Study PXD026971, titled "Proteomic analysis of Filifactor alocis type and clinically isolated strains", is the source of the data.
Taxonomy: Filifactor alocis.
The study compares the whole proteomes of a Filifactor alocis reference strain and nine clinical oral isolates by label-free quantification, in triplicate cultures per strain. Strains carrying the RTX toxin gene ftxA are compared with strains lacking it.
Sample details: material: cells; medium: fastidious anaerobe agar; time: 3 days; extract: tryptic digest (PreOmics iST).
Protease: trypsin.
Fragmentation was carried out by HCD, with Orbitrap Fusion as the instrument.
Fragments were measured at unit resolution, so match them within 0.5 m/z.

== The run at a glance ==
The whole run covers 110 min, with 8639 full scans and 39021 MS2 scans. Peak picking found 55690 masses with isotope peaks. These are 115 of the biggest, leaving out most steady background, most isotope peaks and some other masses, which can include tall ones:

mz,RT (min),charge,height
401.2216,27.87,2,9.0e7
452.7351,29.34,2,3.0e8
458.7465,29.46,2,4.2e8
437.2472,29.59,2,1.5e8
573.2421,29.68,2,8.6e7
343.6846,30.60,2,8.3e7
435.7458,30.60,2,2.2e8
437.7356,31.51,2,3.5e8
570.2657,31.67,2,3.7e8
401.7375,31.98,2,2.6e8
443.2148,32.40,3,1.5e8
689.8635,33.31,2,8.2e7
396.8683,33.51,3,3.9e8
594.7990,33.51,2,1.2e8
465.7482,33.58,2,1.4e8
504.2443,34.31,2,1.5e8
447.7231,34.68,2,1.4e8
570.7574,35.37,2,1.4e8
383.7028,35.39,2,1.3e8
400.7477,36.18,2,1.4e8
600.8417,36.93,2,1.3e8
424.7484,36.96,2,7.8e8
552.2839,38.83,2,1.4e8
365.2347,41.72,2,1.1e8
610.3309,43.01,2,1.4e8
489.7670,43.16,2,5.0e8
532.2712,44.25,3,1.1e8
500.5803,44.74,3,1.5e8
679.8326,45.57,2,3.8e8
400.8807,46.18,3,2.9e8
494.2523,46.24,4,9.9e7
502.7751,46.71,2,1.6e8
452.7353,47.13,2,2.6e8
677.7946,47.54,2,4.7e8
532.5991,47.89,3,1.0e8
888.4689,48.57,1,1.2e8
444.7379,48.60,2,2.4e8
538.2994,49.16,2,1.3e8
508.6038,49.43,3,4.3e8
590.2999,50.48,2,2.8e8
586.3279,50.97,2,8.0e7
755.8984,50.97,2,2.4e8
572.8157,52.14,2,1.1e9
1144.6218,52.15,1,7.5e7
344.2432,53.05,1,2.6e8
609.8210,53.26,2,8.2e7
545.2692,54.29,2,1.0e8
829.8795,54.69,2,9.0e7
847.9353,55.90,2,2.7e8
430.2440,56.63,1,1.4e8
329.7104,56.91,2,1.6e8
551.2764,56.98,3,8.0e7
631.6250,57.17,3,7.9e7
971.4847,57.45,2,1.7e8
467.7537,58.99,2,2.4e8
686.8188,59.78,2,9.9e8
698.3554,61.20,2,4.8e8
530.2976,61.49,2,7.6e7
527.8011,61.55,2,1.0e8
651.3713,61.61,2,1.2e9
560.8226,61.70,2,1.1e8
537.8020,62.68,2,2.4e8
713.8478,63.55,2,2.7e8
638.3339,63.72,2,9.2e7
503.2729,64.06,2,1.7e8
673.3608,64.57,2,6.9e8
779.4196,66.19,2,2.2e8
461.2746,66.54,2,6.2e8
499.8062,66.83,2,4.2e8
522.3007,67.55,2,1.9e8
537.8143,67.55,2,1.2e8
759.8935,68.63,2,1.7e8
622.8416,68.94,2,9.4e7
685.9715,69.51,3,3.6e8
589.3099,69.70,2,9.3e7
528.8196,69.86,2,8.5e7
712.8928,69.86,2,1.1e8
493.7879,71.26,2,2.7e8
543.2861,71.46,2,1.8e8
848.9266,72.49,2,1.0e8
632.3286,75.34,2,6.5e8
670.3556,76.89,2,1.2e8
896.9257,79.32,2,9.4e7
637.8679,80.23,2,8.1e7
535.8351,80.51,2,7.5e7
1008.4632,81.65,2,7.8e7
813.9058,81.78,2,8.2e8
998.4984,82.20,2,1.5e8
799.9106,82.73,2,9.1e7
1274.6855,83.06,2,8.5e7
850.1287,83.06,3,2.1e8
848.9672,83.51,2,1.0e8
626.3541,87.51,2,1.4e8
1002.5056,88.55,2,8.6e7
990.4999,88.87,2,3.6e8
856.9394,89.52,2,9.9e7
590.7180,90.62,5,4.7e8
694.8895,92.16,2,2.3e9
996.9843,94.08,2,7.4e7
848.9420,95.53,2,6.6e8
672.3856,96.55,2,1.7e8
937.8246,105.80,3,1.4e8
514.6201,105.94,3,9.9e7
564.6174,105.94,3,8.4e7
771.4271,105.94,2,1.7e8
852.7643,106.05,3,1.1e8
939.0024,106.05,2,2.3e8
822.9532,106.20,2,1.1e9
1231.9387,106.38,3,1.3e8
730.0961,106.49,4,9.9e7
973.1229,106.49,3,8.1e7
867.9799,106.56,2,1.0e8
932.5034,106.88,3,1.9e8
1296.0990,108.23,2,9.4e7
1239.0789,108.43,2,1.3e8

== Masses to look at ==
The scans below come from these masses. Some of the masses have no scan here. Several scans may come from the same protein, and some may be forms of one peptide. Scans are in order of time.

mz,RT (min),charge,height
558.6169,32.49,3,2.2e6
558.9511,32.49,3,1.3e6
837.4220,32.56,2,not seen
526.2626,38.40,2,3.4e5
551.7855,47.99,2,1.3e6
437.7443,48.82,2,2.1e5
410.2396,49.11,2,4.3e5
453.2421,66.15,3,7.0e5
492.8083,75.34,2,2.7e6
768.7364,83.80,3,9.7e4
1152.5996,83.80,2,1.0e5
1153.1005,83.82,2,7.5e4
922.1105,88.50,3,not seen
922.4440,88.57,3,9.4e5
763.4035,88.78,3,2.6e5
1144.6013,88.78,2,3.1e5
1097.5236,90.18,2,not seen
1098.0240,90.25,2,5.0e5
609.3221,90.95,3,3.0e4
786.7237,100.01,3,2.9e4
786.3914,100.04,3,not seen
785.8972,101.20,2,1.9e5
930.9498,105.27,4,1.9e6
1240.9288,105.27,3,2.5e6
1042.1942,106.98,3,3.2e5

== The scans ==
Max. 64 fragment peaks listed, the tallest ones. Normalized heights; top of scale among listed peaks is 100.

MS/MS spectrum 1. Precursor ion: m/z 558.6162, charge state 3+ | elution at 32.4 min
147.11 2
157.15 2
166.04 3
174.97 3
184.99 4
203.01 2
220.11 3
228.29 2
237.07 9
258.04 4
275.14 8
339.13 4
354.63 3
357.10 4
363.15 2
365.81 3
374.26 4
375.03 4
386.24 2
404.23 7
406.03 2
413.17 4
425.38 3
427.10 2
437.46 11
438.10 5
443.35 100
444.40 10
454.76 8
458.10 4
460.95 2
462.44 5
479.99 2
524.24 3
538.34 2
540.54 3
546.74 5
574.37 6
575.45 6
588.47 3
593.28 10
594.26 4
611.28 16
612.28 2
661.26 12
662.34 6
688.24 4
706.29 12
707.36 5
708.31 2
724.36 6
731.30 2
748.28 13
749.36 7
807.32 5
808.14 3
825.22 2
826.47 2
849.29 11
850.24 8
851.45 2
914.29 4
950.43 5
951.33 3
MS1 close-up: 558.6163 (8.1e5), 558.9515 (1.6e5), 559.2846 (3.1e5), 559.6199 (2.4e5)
Match: VHTADSITTSSAEVQK - 99%
Ions assigned: 147.11 -> y1; 237.07 -> b2; 275.14 -> y2; 374.26 -> y3; 413.17 -> b8(2+); 524.24 -> b5; 574.37 -> y5; 593.28 -> b6-H2O; 594.26 -> b6-H2O iso1; 611.28 -> b6; 612.28 -> b6 iso1; 661.26 -> y6; 662.34 -> y6 iso1; 706.29 -> b7-H2O; 707.36 -> b7-H2O iso1; 724.36 -> b7; 731.30 -> y7-NH3; 748.28 -> y7; 749.36 -> y7 iso1; 807.32 -> b8-H2O; 808.14 -> b8-H2O iso1; 849.29 -> y8; 950.43 -> y9; 951.33 -> y9 iso1

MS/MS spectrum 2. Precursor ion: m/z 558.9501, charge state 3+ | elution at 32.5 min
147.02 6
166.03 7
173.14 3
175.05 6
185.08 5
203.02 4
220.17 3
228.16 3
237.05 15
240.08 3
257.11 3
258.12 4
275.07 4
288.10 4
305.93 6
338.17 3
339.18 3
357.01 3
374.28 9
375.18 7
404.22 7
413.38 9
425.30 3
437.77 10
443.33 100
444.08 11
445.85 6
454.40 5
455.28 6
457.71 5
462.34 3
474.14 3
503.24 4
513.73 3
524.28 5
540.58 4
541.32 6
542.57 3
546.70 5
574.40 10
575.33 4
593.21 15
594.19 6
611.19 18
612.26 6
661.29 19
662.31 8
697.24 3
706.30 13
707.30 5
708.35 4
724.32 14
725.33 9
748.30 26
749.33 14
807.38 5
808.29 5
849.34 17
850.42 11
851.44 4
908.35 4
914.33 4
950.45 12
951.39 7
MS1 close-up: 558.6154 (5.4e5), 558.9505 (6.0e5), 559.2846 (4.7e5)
Match: VHTADSITTSSAEVQK as its M+1 isotope - 99%
Ions assigned: 147.02 -> y1; 237.05 -> b2; 257.11 -> y2-H2O; 258.12 -> y2-NH3; 275.07 -> y2; 338.17 -> b3; 374.28 -> y3; 413.38 -> b8(2+); 425.30 -> y8(2+); 503.24 -> y4; 524.28 -> b5; 574.40 -> y5; 575.33 -> y5 iso1; 593.21 -> b6-H2O; 594.19 -> b6-H2O iso1; 611.19 -> b6; 612.26 -> b6 iso1; 661.29 -> y6; 662.31 -> y6 iso1; 706.30 -> b7-H2O; 707.30 -> b7-H2O iso1; 724.32 -> b7; 725.33 -> b7 iso1; 748.30 -> y7; 749.33 -> y7 iso1; 807.38 -> b8-H2O; 849.34 -> y8; 850.42 -> y8 iso1; 908.35 -> b9-H2O; 950.45 -> y9; 951.39 -> y9 iso1

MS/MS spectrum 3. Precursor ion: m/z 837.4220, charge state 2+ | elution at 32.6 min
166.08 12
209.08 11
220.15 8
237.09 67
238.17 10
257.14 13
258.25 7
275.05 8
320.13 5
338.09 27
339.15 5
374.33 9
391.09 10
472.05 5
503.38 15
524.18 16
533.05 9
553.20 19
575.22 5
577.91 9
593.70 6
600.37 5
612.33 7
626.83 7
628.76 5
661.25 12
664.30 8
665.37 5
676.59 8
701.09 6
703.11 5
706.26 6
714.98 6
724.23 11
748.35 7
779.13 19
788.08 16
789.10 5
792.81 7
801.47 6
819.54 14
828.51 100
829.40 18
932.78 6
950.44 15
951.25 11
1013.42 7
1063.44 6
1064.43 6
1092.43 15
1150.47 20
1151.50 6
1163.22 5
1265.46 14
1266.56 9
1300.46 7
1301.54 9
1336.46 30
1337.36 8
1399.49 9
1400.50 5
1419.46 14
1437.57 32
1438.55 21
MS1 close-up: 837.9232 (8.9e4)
Same neutral mass as scan 1, at another charge and at about the same time. The peaks in common include that scan's b2, b5, b7, y2, y3, y6, y7 and y9.
Match: VHTADSITTSSAEVQK - 99%
Ions assigned: 209.08 -> a2; 237.09 -> b2; 257.14 -> y2-H2O; 275.05 -> y2; 320.13 -> b3-H2O; 338.09 -> b3; 374.33 -> y3; 391.09 -> b4-H2O; 503.38 -> y4; 524.18 -> b5; 661.25 -> y6; 706.26 -> b7-H2O; 724.23 -> b7; 748.35 -> y7; 788.08 -> y15(2+); 828.51 -> prec-H2O(2+); 950.44 -> y9; 951.25 -> y9 iso1; 1013.42 -> b10; 1063.44 -> y10; 1150.47 -> y11; 1151.50 -> y11 iso1; 1265.46 -> y12; 1266.56 -> y12 iso1; 1300.46 -> b13; 1336.46 -> y13; 1337.36 -> y13 iso1; 1399.49 -> b14; 1400.50 -> b14 iso1; 1437.57 -> y14; 1438.55 -> y14 iso1

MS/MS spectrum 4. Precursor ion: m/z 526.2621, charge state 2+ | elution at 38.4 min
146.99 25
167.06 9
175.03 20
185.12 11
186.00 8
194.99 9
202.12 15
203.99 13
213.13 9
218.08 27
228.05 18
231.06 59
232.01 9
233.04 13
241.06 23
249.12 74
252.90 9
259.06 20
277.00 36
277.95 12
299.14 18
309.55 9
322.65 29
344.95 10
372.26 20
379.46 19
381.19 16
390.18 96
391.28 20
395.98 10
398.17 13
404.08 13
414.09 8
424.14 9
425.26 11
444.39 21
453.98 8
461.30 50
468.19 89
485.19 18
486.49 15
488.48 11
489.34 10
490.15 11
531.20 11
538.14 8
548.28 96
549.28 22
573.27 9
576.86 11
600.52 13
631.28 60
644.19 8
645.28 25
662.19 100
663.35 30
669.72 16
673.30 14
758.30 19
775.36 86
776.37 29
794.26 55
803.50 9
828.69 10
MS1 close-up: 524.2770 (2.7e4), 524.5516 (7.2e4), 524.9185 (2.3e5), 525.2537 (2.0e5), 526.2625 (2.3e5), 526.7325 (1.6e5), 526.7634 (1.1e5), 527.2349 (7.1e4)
Match: EFLNSAGASR - 99%
Ions assigned: 175.03 -> y1; 231.06 -> y5(2+); 249.12 -> a2; 259.06 -> b2-H2O; 277.00 -> b2; 390.18 -> y4 or b3; 461.30 -> y5; 531.20 -> y6-NH3; 548.28 -> y6; 549.28 -> y6 iso1; 573.27 -> b5-H2O; 645.28 -> b6-NH3 or y7-NH3; 662.19 -> y7; 663.35 -> y7 iso1; 758.30 -> y8-NH3; 775.36 -> y8; 776.37 -> y8 iso1

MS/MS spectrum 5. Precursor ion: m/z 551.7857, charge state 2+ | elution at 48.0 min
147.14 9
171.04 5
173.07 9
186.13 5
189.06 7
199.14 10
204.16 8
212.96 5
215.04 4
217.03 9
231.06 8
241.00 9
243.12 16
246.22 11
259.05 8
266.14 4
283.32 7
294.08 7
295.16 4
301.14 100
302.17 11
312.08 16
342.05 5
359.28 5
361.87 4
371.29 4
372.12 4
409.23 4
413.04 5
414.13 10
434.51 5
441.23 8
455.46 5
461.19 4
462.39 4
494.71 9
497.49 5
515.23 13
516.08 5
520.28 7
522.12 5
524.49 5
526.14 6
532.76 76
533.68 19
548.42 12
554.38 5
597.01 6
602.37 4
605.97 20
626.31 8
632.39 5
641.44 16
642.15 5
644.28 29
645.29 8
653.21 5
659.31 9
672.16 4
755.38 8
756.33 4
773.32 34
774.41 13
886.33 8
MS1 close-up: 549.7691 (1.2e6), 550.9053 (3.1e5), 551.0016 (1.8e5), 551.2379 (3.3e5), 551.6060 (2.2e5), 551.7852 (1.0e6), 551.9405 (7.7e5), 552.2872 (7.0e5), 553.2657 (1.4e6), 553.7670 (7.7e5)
Match: ESLEETLPGK - 99%
Ions assigned: 147.14 -> y1; 186.13 -> y2-H2O; 189.06 -> a2; 204.16 -> y2; 217.03 -> b2; 301.14 -> y3; 312.08 -> b3-H2O; 414.13 -> y4; 441.23 -> b4-H2O; 515.23 -> y5; 516.08 -> y5 iso1; 626.31 -> y6-H2O; 644.28 -> y6; 645.29 -> y6 iso1; 755.38 -> y7-H2O; 773.32 -> y7; 774.41 -> y7 iso1; 886.33 -> y8

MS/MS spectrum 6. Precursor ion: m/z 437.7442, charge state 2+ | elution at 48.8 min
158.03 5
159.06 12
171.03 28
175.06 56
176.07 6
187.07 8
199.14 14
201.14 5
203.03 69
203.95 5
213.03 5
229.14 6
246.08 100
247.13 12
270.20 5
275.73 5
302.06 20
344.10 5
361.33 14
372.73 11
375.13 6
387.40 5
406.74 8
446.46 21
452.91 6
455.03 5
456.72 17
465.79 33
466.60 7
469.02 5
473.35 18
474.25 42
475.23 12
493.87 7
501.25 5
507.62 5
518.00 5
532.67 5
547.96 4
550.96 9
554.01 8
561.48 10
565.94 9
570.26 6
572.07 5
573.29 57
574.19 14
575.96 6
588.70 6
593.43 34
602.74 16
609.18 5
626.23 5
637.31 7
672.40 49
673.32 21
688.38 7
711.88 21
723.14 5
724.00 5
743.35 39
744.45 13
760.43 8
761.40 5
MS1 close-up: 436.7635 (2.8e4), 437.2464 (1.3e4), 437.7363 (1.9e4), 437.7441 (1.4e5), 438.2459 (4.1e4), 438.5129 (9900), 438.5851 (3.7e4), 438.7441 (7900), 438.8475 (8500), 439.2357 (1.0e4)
Match: MAVVLDAR - 99%
Ions assigned: 158.03 -> y1-NH3; 175.06 -> y1 or a2; 203.03 -> b2; 246.08 -> y2; 302.06 -> b3; 344.10 -> y3-NH3; 474.25 -> y4; 475.23 -> y4 iso1; 573.29 -> y5; 574.19 -> y5 iso1; 672.40 -> y6; 673.32 -> y6 iso1; 743.35 -> y7; 744.45 -> y7 iso1

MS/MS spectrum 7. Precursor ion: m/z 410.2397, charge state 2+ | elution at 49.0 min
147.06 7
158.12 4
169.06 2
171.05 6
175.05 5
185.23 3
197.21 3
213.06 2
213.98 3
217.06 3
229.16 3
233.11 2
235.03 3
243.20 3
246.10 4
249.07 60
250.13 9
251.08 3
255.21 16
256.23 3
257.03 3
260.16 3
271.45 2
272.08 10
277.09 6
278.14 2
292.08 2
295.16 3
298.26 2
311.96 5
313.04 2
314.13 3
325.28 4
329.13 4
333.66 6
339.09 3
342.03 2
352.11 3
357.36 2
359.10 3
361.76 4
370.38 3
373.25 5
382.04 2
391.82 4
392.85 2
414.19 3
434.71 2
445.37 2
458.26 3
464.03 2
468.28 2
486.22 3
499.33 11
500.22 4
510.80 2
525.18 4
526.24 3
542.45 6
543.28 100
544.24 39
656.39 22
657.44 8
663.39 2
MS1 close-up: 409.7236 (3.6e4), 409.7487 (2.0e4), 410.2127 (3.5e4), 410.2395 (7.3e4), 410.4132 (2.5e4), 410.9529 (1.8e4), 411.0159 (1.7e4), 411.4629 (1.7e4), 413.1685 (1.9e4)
Match: YLGLTPR - 99%
Ions assigned: 175.05 -> y1; 249.07 -> a2; 255.21 -> y2-NH3; 272.08 -> y2; 277.09 -> b2; 373.25 -> y3; 468.28 -> y4-H2O; 486.22 -> y4; 543.28 -> y5; 544.24 -> y5 iso1; 656.39 -> y6; 657.44 -> y6 iso1

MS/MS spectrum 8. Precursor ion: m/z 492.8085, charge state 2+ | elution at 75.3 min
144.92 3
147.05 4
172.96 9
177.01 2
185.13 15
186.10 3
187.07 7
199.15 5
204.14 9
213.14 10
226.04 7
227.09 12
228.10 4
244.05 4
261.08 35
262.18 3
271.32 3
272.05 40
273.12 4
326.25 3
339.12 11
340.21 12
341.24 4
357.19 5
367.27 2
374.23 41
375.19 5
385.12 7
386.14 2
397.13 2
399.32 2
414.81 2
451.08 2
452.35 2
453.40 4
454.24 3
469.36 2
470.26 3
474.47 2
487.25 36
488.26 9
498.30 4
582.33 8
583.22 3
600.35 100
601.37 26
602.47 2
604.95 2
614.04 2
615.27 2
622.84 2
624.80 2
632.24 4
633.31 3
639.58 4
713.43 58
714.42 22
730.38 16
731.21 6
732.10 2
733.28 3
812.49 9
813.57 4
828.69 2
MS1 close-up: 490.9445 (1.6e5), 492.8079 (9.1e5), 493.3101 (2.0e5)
Match: GDVILLLGGK - 99%
Ions assigned: 144.92 -> a2; 147.05 -> y1; 172.96 -> b2; 187.07 -> y2-NH3; 204.14 -> y2; 261.08 -> y3; 272.05 -> b3; 374.23 -> y4; 375.19 -> y4 iso1; 385.12 -> b4; 386.14 -> b4 iso1; 487.25 -> y5; 488.26 -> y5 iso1; 498.30 -> b5; 582.33 -> y6-H2O; 583.22 -> y6-H2O iso1; 600.35 -> y6; 601.37 -> y6 iso1; 713.43 -> y7; 714.42 -> y7 iso1; 812.49 -> y8; 813.57 -> y8 iso1

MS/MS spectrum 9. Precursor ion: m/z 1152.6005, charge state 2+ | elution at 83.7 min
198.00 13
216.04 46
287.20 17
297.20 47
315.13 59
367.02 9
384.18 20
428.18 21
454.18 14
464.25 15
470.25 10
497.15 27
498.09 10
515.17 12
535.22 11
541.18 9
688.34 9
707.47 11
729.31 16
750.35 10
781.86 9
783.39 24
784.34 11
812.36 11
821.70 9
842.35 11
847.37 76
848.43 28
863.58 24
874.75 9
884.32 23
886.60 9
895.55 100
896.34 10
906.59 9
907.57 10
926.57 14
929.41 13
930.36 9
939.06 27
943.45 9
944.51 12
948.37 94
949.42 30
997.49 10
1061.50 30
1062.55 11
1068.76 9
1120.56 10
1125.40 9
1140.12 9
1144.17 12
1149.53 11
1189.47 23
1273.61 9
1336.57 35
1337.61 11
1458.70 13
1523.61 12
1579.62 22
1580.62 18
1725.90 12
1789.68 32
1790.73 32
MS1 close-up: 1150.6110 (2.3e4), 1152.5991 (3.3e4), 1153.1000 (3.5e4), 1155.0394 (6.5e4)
Match: NTVLSPLGGEFQITPSQAM[+15.9949]VAK - 99%
Ions assigned: 198.00 -> b2-H2O; 216.04 -> b2; 287.20 -> a3; 297.20 -> b3-H2O; 315.13 -> b3; 428.18 -> b4; 464.25 -> y4; 497.15 -> b5-H2O; 515.17 -> b5; 535.22 -> y5; 707.47 -> b7-H2O; 750.35 -> y7; 847.37 -> y8; 848.43 -> y8 iso1; 895.55 -> y17(2+); 939.06 -> y18(2+); 948.37 -> y9; 949.42 -> y9 iso1; 1061.50 -> y10; 1062.55 -> y10 iso1; 1189.47 -> y11; 1336.57 -> y12; 1337.61 -> y12 iso1; 1579.62 -> y15; 1580.62 -> y15 iso1; 1789.68 -> y17; 1790.73 -> y17 iso1

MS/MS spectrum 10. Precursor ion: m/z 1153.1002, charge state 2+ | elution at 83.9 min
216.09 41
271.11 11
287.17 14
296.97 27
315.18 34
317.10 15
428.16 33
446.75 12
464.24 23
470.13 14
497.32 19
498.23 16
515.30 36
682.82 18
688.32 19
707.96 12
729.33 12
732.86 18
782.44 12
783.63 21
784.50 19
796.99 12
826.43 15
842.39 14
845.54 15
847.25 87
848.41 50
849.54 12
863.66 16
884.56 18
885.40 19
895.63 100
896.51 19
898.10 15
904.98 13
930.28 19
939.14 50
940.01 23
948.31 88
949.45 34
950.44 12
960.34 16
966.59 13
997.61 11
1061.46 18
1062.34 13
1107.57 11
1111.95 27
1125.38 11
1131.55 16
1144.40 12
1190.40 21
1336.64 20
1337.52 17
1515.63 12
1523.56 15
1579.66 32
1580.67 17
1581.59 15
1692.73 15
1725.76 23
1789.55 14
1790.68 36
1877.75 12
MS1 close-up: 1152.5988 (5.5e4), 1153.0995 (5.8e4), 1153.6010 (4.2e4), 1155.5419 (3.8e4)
Match: NTVLSPLGGEFQITPSQAM[+15.9949]VAK as its M+1 isotope - 98%
Ions assigned: 216.09 -> b2; 287.17 -> a3; 296.97 -> b3-H2O; 315.18 -> b3; 317.10 -> y3; 428.16 -> b4; 464.24 -> y4; 497.32 -> b5-H2O; 515.30 -> b5; 782.44 -> b8; 847.25 -> y8; 848.41 -> y8 iso1; 895.63 -> y17(2+); 939.14 -> y18(2+); 948.31 -> y9; 949.45 -> y9 iso1; 1061.46 -> y10; 1062.34 -> y10 iso1; 1336.64 -> y12; 1337.52 -> y12 iso1; 1579.66 -> y15; 1580.67 -> y15 iso1; 1692.73 -> y16

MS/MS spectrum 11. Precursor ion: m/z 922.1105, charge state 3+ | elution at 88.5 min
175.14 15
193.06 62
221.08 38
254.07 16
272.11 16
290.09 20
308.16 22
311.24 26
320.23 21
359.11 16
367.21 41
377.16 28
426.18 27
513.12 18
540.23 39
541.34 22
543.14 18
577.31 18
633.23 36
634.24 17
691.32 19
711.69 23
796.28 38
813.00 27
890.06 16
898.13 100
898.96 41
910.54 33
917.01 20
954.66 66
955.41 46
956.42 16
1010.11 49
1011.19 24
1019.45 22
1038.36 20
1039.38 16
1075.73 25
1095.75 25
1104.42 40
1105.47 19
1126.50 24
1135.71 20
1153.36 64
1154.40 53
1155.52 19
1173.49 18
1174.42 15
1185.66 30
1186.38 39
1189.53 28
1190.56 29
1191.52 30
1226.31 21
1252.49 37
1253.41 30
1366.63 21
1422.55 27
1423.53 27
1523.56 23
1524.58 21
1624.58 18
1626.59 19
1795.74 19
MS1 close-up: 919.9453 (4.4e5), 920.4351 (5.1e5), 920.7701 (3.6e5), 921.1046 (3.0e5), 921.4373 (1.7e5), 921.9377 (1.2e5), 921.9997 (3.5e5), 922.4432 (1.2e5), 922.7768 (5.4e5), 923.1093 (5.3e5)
Match: GYSSYGNQIGLTTGLVDEIYHEGYK - 99%
Ions assigned: 193.06 -> a2; 221.08 -> b2; 290.09 -> b3-H2O; 308.16 -> b3 or b6(2+); 367.21 -> y3; 377.16 -> b4-H2O; 540.23 -> b5-H2O; 577.31 -> y9(2+); 633.23 -> y5; 634.24 -> y5 iso1; 691.32 -> b14-H2O(2+); 796.28 -> y6; 813.00 -> y14(2+); 898.13 -> y16(2+); 954.66 -> y17(2+); 1038.36 -> y8; 1039.38 -> y8 iso1; 1075.73 -> y19(2+); 1104.42 -> y20(2+); 1126.50 -> b21-NH3(2+) or b21-H2O(2+); 1153.36 -> y9; 1154.40 -> y9 iso1; 1185.66 -> y21(2+); 1190.56 -> b22-H2O(2+); 1252.49 -> y10; 1253.41 -> y10 iso1; 1422.55 -> y12; 1423.53 -> y12 iso1; 1523.56 -> y13; 1524.58 -> y13 iso1; 1624.58 -> y14

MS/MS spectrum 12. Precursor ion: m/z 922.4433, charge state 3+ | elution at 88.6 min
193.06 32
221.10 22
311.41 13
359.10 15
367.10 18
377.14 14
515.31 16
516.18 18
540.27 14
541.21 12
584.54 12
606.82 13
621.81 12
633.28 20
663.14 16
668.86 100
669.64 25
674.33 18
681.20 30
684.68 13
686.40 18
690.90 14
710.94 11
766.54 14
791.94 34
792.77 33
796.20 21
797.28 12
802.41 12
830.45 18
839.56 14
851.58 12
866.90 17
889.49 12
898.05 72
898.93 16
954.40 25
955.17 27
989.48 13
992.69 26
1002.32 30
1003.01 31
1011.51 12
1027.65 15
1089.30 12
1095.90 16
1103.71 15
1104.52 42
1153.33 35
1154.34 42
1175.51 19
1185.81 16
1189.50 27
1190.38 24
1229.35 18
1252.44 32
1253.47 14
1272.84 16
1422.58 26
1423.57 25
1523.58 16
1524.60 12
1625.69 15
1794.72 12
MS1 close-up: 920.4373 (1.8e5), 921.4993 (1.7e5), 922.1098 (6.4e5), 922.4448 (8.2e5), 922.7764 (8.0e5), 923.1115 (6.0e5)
Match: GYSSYGNQIGLTTGLVDEIYHEGYK as its M+1 isotope - 90%; else GYSSYGN[+0.9840]QIGLTTGLVDEIYHEGYK - 5%
Ions assigned, taking the likeliest candidate: 193.06 -> a2; 221.10 -> b2; 367.10 -> y3; 377.14 -> b4-H2O; 633.28 -> y5; 796.20 -> y6; 797.28 -> y6 iso1; 898.05 -> y16(2+); 954.40 -> y17(2+); 1104.52 -> y20(2+); 1153.33 -> y9; 1185.81 -> y21(2+); 1229.35 -> y22(2+); 1252.44 -> y10; 1253.47 -> y10 iso1; 1272.84 -> y23(2+); 1422.58 -> y12; 1423.57 -> y12 iso1; 1523.58 -> y13; 1524.60 -> y13 iso1; 1794.72 -> y16

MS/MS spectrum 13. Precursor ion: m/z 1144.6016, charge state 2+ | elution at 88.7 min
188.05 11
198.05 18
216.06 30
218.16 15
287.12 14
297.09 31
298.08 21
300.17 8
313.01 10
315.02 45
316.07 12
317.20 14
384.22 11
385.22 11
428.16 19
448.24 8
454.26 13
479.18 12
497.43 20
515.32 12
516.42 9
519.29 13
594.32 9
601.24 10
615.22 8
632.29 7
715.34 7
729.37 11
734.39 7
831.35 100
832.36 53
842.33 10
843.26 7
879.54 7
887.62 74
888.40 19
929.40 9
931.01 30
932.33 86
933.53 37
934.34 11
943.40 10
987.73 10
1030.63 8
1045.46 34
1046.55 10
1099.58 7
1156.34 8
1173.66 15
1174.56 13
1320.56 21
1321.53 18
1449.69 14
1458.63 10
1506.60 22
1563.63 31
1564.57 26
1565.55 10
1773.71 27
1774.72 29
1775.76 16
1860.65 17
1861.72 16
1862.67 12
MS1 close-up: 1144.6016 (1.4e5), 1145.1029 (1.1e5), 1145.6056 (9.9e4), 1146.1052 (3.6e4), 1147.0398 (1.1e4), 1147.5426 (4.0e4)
Against scan 9, this peptide measures about 16.00 Da lighter. Recurring here: that scan's b2, b3, b4 and b5. Shifted by that mass: scan 9's y4 to 448.24, y5 to 519.29, y7 to 734.39, y8 to 831.35, y9 to 932.33.
Match: NTVLSPLGGEFQITPSQAMVAK - 99%
Ions assigned: 188.05 -> a2; 198.05 -> b2-H2O; 216.06 -> b2; 218.16 -> y2; 287.12 -> a3; 297.09 -> b3-H2O; 315.02 -> b3; 317.20 -> y3; 428.16 -> b4; 448.24 -> y4; 515.32 -> b5; 519.29 -> y5; 594.32 -> b6-H2O; 734.39 -> y7; 831.35 -> y8; 832.36 -> y8 iso1; 887.62 -> y17(2+); 931.01 -> y18(2+); 932.33 -> y9; 933.53 -> y9 iso1; 987.73 -> y19(2+); 1045.46 -> y10; 1046.55 -> y10 iso1; 1156.34 -> y11-NH3; 1173.66 -> y11; 1174.56 -> y11 iso1; 1320.56 -> y12; 1321.53 -> y12 iso1; 1449.69 -> y13; 1506.60 -> y14; 1563.63 -> y15; 1564.57 -> y15 iso1; 1773.71 -> y17; 1774.72 -> y17 iso1

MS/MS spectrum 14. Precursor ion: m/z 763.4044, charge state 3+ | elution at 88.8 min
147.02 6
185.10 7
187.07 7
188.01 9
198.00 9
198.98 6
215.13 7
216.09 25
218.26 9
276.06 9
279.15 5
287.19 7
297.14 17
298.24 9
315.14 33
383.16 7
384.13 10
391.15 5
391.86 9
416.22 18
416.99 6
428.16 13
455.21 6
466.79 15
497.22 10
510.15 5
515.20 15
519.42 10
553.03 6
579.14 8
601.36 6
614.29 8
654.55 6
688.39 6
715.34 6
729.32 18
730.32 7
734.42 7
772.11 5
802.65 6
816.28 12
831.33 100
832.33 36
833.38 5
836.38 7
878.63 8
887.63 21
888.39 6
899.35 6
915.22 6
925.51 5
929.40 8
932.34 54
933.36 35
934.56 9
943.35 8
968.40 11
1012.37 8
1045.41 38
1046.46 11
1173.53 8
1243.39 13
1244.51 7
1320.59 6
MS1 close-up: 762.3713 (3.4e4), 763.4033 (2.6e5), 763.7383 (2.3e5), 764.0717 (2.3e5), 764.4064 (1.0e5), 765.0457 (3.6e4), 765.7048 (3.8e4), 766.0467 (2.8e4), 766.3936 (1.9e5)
Same neutral mass as scan 13, at another charge and at about the same time. Shared peaks include scan 13's y5, y7, y8, y9, y10, y11, y12 and y17(2+).
Match: NTVLSPLGGEFQITPSQAMVAK - 99%
Ions assigned: 147.02 -> y1; 188.01 -> a2; 198.00 -> b2-H2O; 216.09 -> b2; 218.26 -> y2; 287.19 -> a3; 297.14 -> b3-H2O; 315.14 -> b3; 391.86 -> b8(2+); 416.22 -> y8(2+); 428.16 -> b4; 466.79 -> y9(2+); 497.22 -> b5-H2O; 515.20 -> b5; 519.42 -> y5; 729.32 -> b14(2+); 734.42 -> y7; 831.33 -> y8; 832.33 -> y8 iso1; 887.63 -> y17(2+); 932.34 -> y9; 933.36 -> y9 iso1; 968.40 -> b10; 1045.41 -> y10; 1046.46 -> y10 iso1; 1173.53 -> y11; 1243.39 -> b12; 1244.51 -> b12 iso1; 1320.59 -> y12

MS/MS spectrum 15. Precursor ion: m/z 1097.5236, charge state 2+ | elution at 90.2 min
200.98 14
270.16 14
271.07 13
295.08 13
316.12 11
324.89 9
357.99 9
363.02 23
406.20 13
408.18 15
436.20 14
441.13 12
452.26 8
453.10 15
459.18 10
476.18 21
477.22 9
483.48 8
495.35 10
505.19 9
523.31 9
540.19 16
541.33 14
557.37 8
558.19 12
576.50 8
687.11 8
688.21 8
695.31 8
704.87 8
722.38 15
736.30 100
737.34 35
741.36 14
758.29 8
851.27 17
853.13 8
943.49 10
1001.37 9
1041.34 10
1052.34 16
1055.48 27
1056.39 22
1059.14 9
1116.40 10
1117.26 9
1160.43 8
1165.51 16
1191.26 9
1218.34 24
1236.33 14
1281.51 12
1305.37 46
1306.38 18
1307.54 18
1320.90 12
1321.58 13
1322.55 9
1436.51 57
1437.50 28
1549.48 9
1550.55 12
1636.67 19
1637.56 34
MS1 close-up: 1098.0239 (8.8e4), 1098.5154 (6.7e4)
Match: GNVSTVSIMSYGFDPYLSEK - 99%
Ions assigned: 357.99 -> b4; 363.02 -> y3; 441.13 -> b5-H2O; 459.18 -> b5; 476.18 -> y4; 477.22 -> y4 iso1; 540.19 -> b6-H2O; 558.19 -> b6; 736.30 -> y6; 737.34 -> y6 iso1; 741.36 -> b8-NH3; 758.29 -> b8; 851.27 -> y7; 1055.48 -> y9; 1056.39 -> y9 iso1; 1218.34 -> y10; 1305.37 -> y11; 1306.38 -> y11 iso1; 1436.51 -> y12; 1437.50 -> y12 iso1; 1549.48 -> y13; 1636.67 -> y14

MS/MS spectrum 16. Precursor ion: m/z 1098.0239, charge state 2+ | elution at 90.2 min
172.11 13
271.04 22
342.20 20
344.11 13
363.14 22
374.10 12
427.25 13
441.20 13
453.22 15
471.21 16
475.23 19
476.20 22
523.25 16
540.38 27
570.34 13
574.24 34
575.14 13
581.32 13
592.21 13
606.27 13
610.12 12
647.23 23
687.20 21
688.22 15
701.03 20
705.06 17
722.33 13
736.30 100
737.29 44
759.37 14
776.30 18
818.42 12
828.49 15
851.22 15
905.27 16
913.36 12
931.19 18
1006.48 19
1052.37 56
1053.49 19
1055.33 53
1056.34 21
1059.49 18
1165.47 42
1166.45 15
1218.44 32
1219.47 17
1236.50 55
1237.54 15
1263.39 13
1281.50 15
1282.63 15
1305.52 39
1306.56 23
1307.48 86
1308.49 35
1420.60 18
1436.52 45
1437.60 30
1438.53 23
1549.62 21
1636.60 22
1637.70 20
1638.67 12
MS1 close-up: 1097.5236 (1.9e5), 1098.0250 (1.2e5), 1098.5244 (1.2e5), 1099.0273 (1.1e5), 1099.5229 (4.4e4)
Match: GNVSTVSIMSYGFDPYLSEK as its M+1 isotope - 99%
Ions assigned: 172.11 -> b2; 271.04 -> b3; 363.14 -> y3; 441.20 -> b5-H2O; 476.20 -> y4; 736.30 -> y6; 737.29 -> y6 iso1; 851.22 -> y7; 1055.33 -> y9; 1056.34 -> y9 iso1; 1218.44 -> y10; 1219.47 -> y10 iso1; 1305.52 -> y11; 1306.56 -> y11 iso1; 1436.52 -> y12; 1437.60 -> y12 iso1; 1549.62 -> y13; 1636.60 -> y14; 1637.70 -> y14 iso1

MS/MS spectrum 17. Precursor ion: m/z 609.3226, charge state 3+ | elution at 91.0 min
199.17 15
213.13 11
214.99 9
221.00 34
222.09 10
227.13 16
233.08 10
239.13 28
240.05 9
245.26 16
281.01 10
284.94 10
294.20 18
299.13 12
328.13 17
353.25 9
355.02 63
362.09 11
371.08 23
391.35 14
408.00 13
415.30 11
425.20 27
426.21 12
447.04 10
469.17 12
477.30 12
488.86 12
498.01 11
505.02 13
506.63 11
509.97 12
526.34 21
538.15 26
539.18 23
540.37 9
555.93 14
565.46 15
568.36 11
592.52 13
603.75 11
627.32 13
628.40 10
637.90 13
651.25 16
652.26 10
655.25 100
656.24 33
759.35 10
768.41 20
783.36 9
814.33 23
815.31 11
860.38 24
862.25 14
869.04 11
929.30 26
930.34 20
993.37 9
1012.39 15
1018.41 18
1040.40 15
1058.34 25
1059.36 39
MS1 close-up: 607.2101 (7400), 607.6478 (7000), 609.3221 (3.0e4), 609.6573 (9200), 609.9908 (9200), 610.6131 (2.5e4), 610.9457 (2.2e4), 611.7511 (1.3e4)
Match: VRVGNELEDYLLMFK - 99%
Ions assigned: 294.20 -> y2; 328.13 -> b6(2+); 355.02 -> b3; 425.20 -> y3; 506.63 -> b9(2+); 526.34 -> b5; 538.15 -> y4; 651.25 -> y5; 655.25 -> b6; 656.24 -> b6 iso1; 768.41 -> b7; 814.33 -> y6; 815.31 -> y6 iso1; 929.30 -> y7; 1012.39 -> b9; 1058.34 -> y8

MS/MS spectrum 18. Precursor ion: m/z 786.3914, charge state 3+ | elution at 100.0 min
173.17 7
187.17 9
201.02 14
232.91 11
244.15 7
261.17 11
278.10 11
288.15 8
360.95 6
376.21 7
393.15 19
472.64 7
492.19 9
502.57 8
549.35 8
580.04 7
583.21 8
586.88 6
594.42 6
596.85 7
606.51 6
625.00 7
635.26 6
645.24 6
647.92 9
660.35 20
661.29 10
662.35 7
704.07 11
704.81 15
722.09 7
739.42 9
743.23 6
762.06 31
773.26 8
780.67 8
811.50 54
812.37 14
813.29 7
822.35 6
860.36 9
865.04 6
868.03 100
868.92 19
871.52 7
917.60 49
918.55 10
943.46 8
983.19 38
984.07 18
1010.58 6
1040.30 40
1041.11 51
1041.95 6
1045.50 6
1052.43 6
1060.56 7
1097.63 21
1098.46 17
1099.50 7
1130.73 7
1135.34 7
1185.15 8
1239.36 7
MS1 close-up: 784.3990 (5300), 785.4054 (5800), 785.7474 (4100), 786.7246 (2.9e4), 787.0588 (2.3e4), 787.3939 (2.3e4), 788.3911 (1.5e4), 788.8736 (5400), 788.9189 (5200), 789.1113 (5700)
Match: YNDMVIVDLSREFLNSAGASR - 99%
Ions assigned: 244.15 -> y2-H2O; 261.17 -> b2-NH3; 278.10 -> b2; 393.15 -> b3; 647.92 -> y12(2+); 704.81 -> y13(2+); 762.06 -> y14(2+); 811.50 -> y15(2+); 868.03 -> y16(2+); 917.60 -> y17(2+); 983.19 -> y18(2+); 1040.30 -> y19(2+); 1045.50 -> b9-H2O; 1097.63 -> y20(2+)

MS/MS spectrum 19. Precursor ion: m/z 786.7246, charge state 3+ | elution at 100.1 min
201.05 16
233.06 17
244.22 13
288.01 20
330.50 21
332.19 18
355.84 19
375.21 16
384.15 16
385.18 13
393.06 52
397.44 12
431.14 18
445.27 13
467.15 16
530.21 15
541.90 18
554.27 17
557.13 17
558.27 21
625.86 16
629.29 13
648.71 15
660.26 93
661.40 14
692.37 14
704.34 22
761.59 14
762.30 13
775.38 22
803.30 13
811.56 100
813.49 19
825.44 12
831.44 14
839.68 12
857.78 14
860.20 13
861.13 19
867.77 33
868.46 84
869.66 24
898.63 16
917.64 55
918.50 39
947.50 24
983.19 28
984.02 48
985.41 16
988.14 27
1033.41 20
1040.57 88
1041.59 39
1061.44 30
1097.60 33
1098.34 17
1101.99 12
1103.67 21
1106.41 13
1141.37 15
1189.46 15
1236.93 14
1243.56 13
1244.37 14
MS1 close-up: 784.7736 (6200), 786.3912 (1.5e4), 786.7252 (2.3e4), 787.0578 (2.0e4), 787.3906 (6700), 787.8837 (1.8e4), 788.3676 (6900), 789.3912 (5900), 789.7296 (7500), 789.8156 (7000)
Match: YNDMVIVDLSREFLNSAGASR as its M+1 isotope - 98%
Ions assigned: 244.22 -> y2-H2O; 375.21 -> b3-H2O; 393.06 -> b3; 530.21 -> y6-H2O; 704.34 -> y13(2+); 762.30 -> y14(2+); 775.38 -> y8; 811.56 -> y15(2+); 868.46 -> y16(2+); 917.64 -> y17(2+); 983.19 -> y18(2+); 1040.57 -> y19(2+); 1097.60 -> y20(2+)

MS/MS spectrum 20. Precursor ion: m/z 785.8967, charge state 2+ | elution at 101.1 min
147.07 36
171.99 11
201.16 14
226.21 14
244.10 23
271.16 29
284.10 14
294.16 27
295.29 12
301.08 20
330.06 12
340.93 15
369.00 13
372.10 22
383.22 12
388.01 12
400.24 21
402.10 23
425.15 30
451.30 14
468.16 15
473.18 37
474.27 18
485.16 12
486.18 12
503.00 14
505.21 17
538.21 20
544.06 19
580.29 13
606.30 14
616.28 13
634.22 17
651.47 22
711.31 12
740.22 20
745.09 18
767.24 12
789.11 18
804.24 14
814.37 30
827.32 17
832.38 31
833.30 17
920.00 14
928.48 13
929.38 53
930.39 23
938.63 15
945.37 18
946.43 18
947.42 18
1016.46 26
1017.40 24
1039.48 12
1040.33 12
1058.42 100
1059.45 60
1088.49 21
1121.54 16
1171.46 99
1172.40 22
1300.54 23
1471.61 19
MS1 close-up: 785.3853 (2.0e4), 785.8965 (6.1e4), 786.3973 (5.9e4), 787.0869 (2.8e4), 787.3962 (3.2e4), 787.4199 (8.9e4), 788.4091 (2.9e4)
Relative to scan 17, the neutral mass is about 255.17 Da lighter. Recurring here: scan 17's y2, y3, y4, y5, y6, y7 and y8. Shifted by that mass: that scan's b5 to 271.16 (b3 here), b6 to 400.24 (b4 here).
Match: VGNELEDYLLMFK - 99%
Ions assigned: 147.07 -> y1; 271.16 -> b3; 294.16 -> y2; 372.10 -> a4; 400.24 -> b4; 425.15 -> y3; 485.16 -> a5; 538.21 -> y4; 651.47 -> y5; 740.22 -> b7-NH3; 814.37 -> y6; 929.38 -> y7; 930.39 -> y7 iso1; 1016.46 -> b9-NH3; 1058.42 -> y8; 1059.45 -> y8 iso1; 1171.46 -> y9; 1172.40 -> y9 iso1; 1300.54 -> y10; 1471.61 -> y12

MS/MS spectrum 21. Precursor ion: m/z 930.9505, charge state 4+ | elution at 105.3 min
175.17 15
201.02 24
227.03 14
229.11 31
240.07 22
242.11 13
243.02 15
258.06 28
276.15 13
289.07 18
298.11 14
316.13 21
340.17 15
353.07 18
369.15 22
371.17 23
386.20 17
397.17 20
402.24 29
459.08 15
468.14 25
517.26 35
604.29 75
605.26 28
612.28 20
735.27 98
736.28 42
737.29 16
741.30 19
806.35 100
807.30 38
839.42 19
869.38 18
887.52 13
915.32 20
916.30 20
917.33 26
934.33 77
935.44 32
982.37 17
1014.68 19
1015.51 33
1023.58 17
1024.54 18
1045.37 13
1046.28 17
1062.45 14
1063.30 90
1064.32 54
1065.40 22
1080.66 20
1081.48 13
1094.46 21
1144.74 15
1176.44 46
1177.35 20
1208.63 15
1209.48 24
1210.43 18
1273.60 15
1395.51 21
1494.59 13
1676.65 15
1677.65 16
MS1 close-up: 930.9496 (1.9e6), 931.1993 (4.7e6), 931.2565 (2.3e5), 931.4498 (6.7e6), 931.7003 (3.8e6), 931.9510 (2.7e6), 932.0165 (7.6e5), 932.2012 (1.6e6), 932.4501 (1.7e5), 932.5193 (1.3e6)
Match: VESVQEQDFFKPELPEGSLQEQLEQAMSDLNR - 99%
Ions assigned: 175.17 -> y1; 201.02 -> a2; 229.11 -> b2; 289.07 -> y2; 298.11 -> b3-H2O; 316.13 -> b3; 397.17 -> b4-H2O; 402.24 -> y3; 517.26 -> y4; 604.29 -> y5; 605.26 -> y5 iso1; 735.27 -> y6; 736.28 -> y6 iso1; 806.35 -> y7; 807.30 -> y7 iso1; 915.32 -> b8; 916.30 -> y8-H2O; 917.33 -> y8-NH3; 934.33 -> y8; 935.44 -> y8 iso1; 1045.37 -> b9-NH3 or y9-H2O; 1062.45 -> b9; 1063.30 -> y9; 1064.32 -> y9 iso1; 1080.66 -> b19(2+); 1144.74 -> b20(2+); 1176.44 -> y10; 1177.35 -> y10 iso1; 1209.48 -> b10; 1210.43 -> b10 iso1; 1273.60 -> b22(2+); 1676.65 -> b14; 1677.65 -> b14 iso1

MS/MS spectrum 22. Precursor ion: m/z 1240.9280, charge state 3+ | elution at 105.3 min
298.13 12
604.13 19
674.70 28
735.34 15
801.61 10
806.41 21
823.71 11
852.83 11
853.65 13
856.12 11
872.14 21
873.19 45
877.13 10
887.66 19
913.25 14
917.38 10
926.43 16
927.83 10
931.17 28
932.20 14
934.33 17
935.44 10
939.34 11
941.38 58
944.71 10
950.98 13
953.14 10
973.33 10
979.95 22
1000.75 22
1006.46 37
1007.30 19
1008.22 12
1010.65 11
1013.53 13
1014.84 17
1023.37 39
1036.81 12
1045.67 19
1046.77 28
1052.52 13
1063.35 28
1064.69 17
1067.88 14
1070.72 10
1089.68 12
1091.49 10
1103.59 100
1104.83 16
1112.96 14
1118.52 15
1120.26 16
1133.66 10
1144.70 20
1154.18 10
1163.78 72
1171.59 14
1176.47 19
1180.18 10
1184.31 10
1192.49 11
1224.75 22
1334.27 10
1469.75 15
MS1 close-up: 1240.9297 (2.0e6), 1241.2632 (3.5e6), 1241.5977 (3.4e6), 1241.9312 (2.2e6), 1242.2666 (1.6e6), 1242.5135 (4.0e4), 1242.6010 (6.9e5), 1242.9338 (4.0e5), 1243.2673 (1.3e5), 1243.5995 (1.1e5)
The same neutral mass as scan 21, at another charge and at about the same time. Shared peaks include that scan's b20(2+), y5, y6, y7, y8, y9 and y10.
Match: VESVQEQDFFKPELPEGSLQEQLEQAMSDLNR - 90%
Ions assigned: 298.13 -> b3-H2O; 604.13 -> y5; 735.34 -> y6; 806.41 -> y7; 934.33 -> y8; 935.44 -> y8 iso1; 1023.37 -> y18(2+); 1063.35 -> y9; 1144.70 -> b20(2+); 1176.47 -> y10; 1192.49 -> y21(2+) or b10-NH3

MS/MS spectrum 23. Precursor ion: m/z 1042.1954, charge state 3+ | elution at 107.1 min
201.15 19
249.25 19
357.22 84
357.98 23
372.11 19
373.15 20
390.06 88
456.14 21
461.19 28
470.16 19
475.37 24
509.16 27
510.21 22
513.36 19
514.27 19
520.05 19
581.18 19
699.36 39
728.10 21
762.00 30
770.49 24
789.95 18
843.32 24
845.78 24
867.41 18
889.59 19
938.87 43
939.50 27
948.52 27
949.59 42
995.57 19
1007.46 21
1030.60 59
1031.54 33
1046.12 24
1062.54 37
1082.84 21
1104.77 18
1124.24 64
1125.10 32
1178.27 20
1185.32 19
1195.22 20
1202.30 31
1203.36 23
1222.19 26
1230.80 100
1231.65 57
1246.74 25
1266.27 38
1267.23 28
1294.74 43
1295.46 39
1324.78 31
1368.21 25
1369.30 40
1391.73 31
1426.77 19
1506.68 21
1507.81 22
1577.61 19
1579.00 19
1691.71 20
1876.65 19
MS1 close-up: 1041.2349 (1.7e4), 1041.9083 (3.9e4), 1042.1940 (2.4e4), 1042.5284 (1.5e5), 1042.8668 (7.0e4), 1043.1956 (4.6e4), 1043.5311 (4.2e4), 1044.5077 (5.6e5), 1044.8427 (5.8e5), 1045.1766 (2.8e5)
Match: C[+57.0215]NDFGAGGVSVAIGELADSLEIHLENVPLK - 99%
Ions assigned: 357.22 -> y3; 372.11 -> b3-H2O; 390.06 -> b3; 456.14 -> y4; 475.37 -> y8(2+); 509.16 -> a4; 520.05 -> b4-NH3; 699.36 -> y6; 845.78 -> y15(2+); 867.41 -> b18(2+); 938.87 -> y17(2+); 949.59 -> y8; 995.57 -> y18(2+); 1062.54 -> y9; 1124.24 -> y21(2+); 1202.30 -> y23(2+); 1230.80 -> y24(2+); 1266.27 -> y25(2+); 1294.74 -> y26(2+); 1368.21 -> y27(2+); 1391.73 -> y12; 1506.68 -> y13; 1507.81 -> y13 iso1

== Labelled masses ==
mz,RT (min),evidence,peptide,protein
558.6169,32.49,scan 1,VHTADSITTSSAEVQK,purD
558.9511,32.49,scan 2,VHTADSITTSSAEVQK as its M+1 isotope,purD
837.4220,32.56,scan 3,VHTADSITTSSAEVQK,purD
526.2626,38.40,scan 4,EFLNSAGASR,purD
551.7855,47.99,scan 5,ESLEETLPGK,purD
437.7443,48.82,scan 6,MAVVLDAR,purD
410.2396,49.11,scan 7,YLGLTPR,purD
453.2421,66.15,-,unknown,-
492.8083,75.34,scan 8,GDVILLLGGK,purD
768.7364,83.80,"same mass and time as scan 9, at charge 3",NTVLSPLGGEFQITPSQAM[+15.9949]VAK,purD
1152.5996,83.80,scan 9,NTVLSPLGGEFQITPSQAM[+15.9949]VAK,purD
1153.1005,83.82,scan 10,NTVLSPLGGEFQITPSQAM[+15.9949]VAK as its M+1 isotope,purD
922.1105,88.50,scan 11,GYSSYGNQIGLTTGLVDEIYHEGYK,purD
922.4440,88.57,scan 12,GYSSYGNQIGLTTGLVDEIYHEGYK as its M+1 isotope,purD
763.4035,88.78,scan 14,NTVLSPLGGEFQITPSQAMVAK,purD
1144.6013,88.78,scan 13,NTVLSPLGGEFQITPSQAMVAK,purD
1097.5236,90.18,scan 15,GNVSTVSIMSYGFDPYLSEK,purD
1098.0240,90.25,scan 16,GNVSTVSIMSYGFDPYLSEK as its M+1 isotope,purD
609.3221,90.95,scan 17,VRVGNELEDYLLMFK,purD
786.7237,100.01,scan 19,YNDMVIVDLSREFLNSAGASR as its M+1 isotope,purD
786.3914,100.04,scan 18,YNDMVIVDLSREFLNSAGASR,purD
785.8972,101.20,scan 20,VGNELEDYLLMFK,purD
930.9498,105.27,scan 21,VESVQEQDFFKPELPEGSLQEQLEQAMSDLNR,purD
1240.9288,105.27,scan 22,VESVQEQDFFKPELPEGSLQEQLEQAMSDLNR,purD
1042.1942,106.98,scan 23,C[+57.0215]NDFGAGGVSVAIGELADSLEIHLENVPLK,purD

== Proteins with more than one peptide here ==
- Scans 1, 2, 3, 4, 5, 6, 7, 8, 9, 10, 11, 12, 13, 14, 15, 16, 17, 18, 19, 20, 21, 22 and 23: 14 peptides of Phosphoribosylamine--glycine ligase (purD, D6GSD6). These scans cover residues 727-741, 789-798, 811-835, 861-870, 885-900, 925-961, 972-979, 1011-1031, 1037-1068, 1085-1106 and 1112-1131 of its 1651 residues.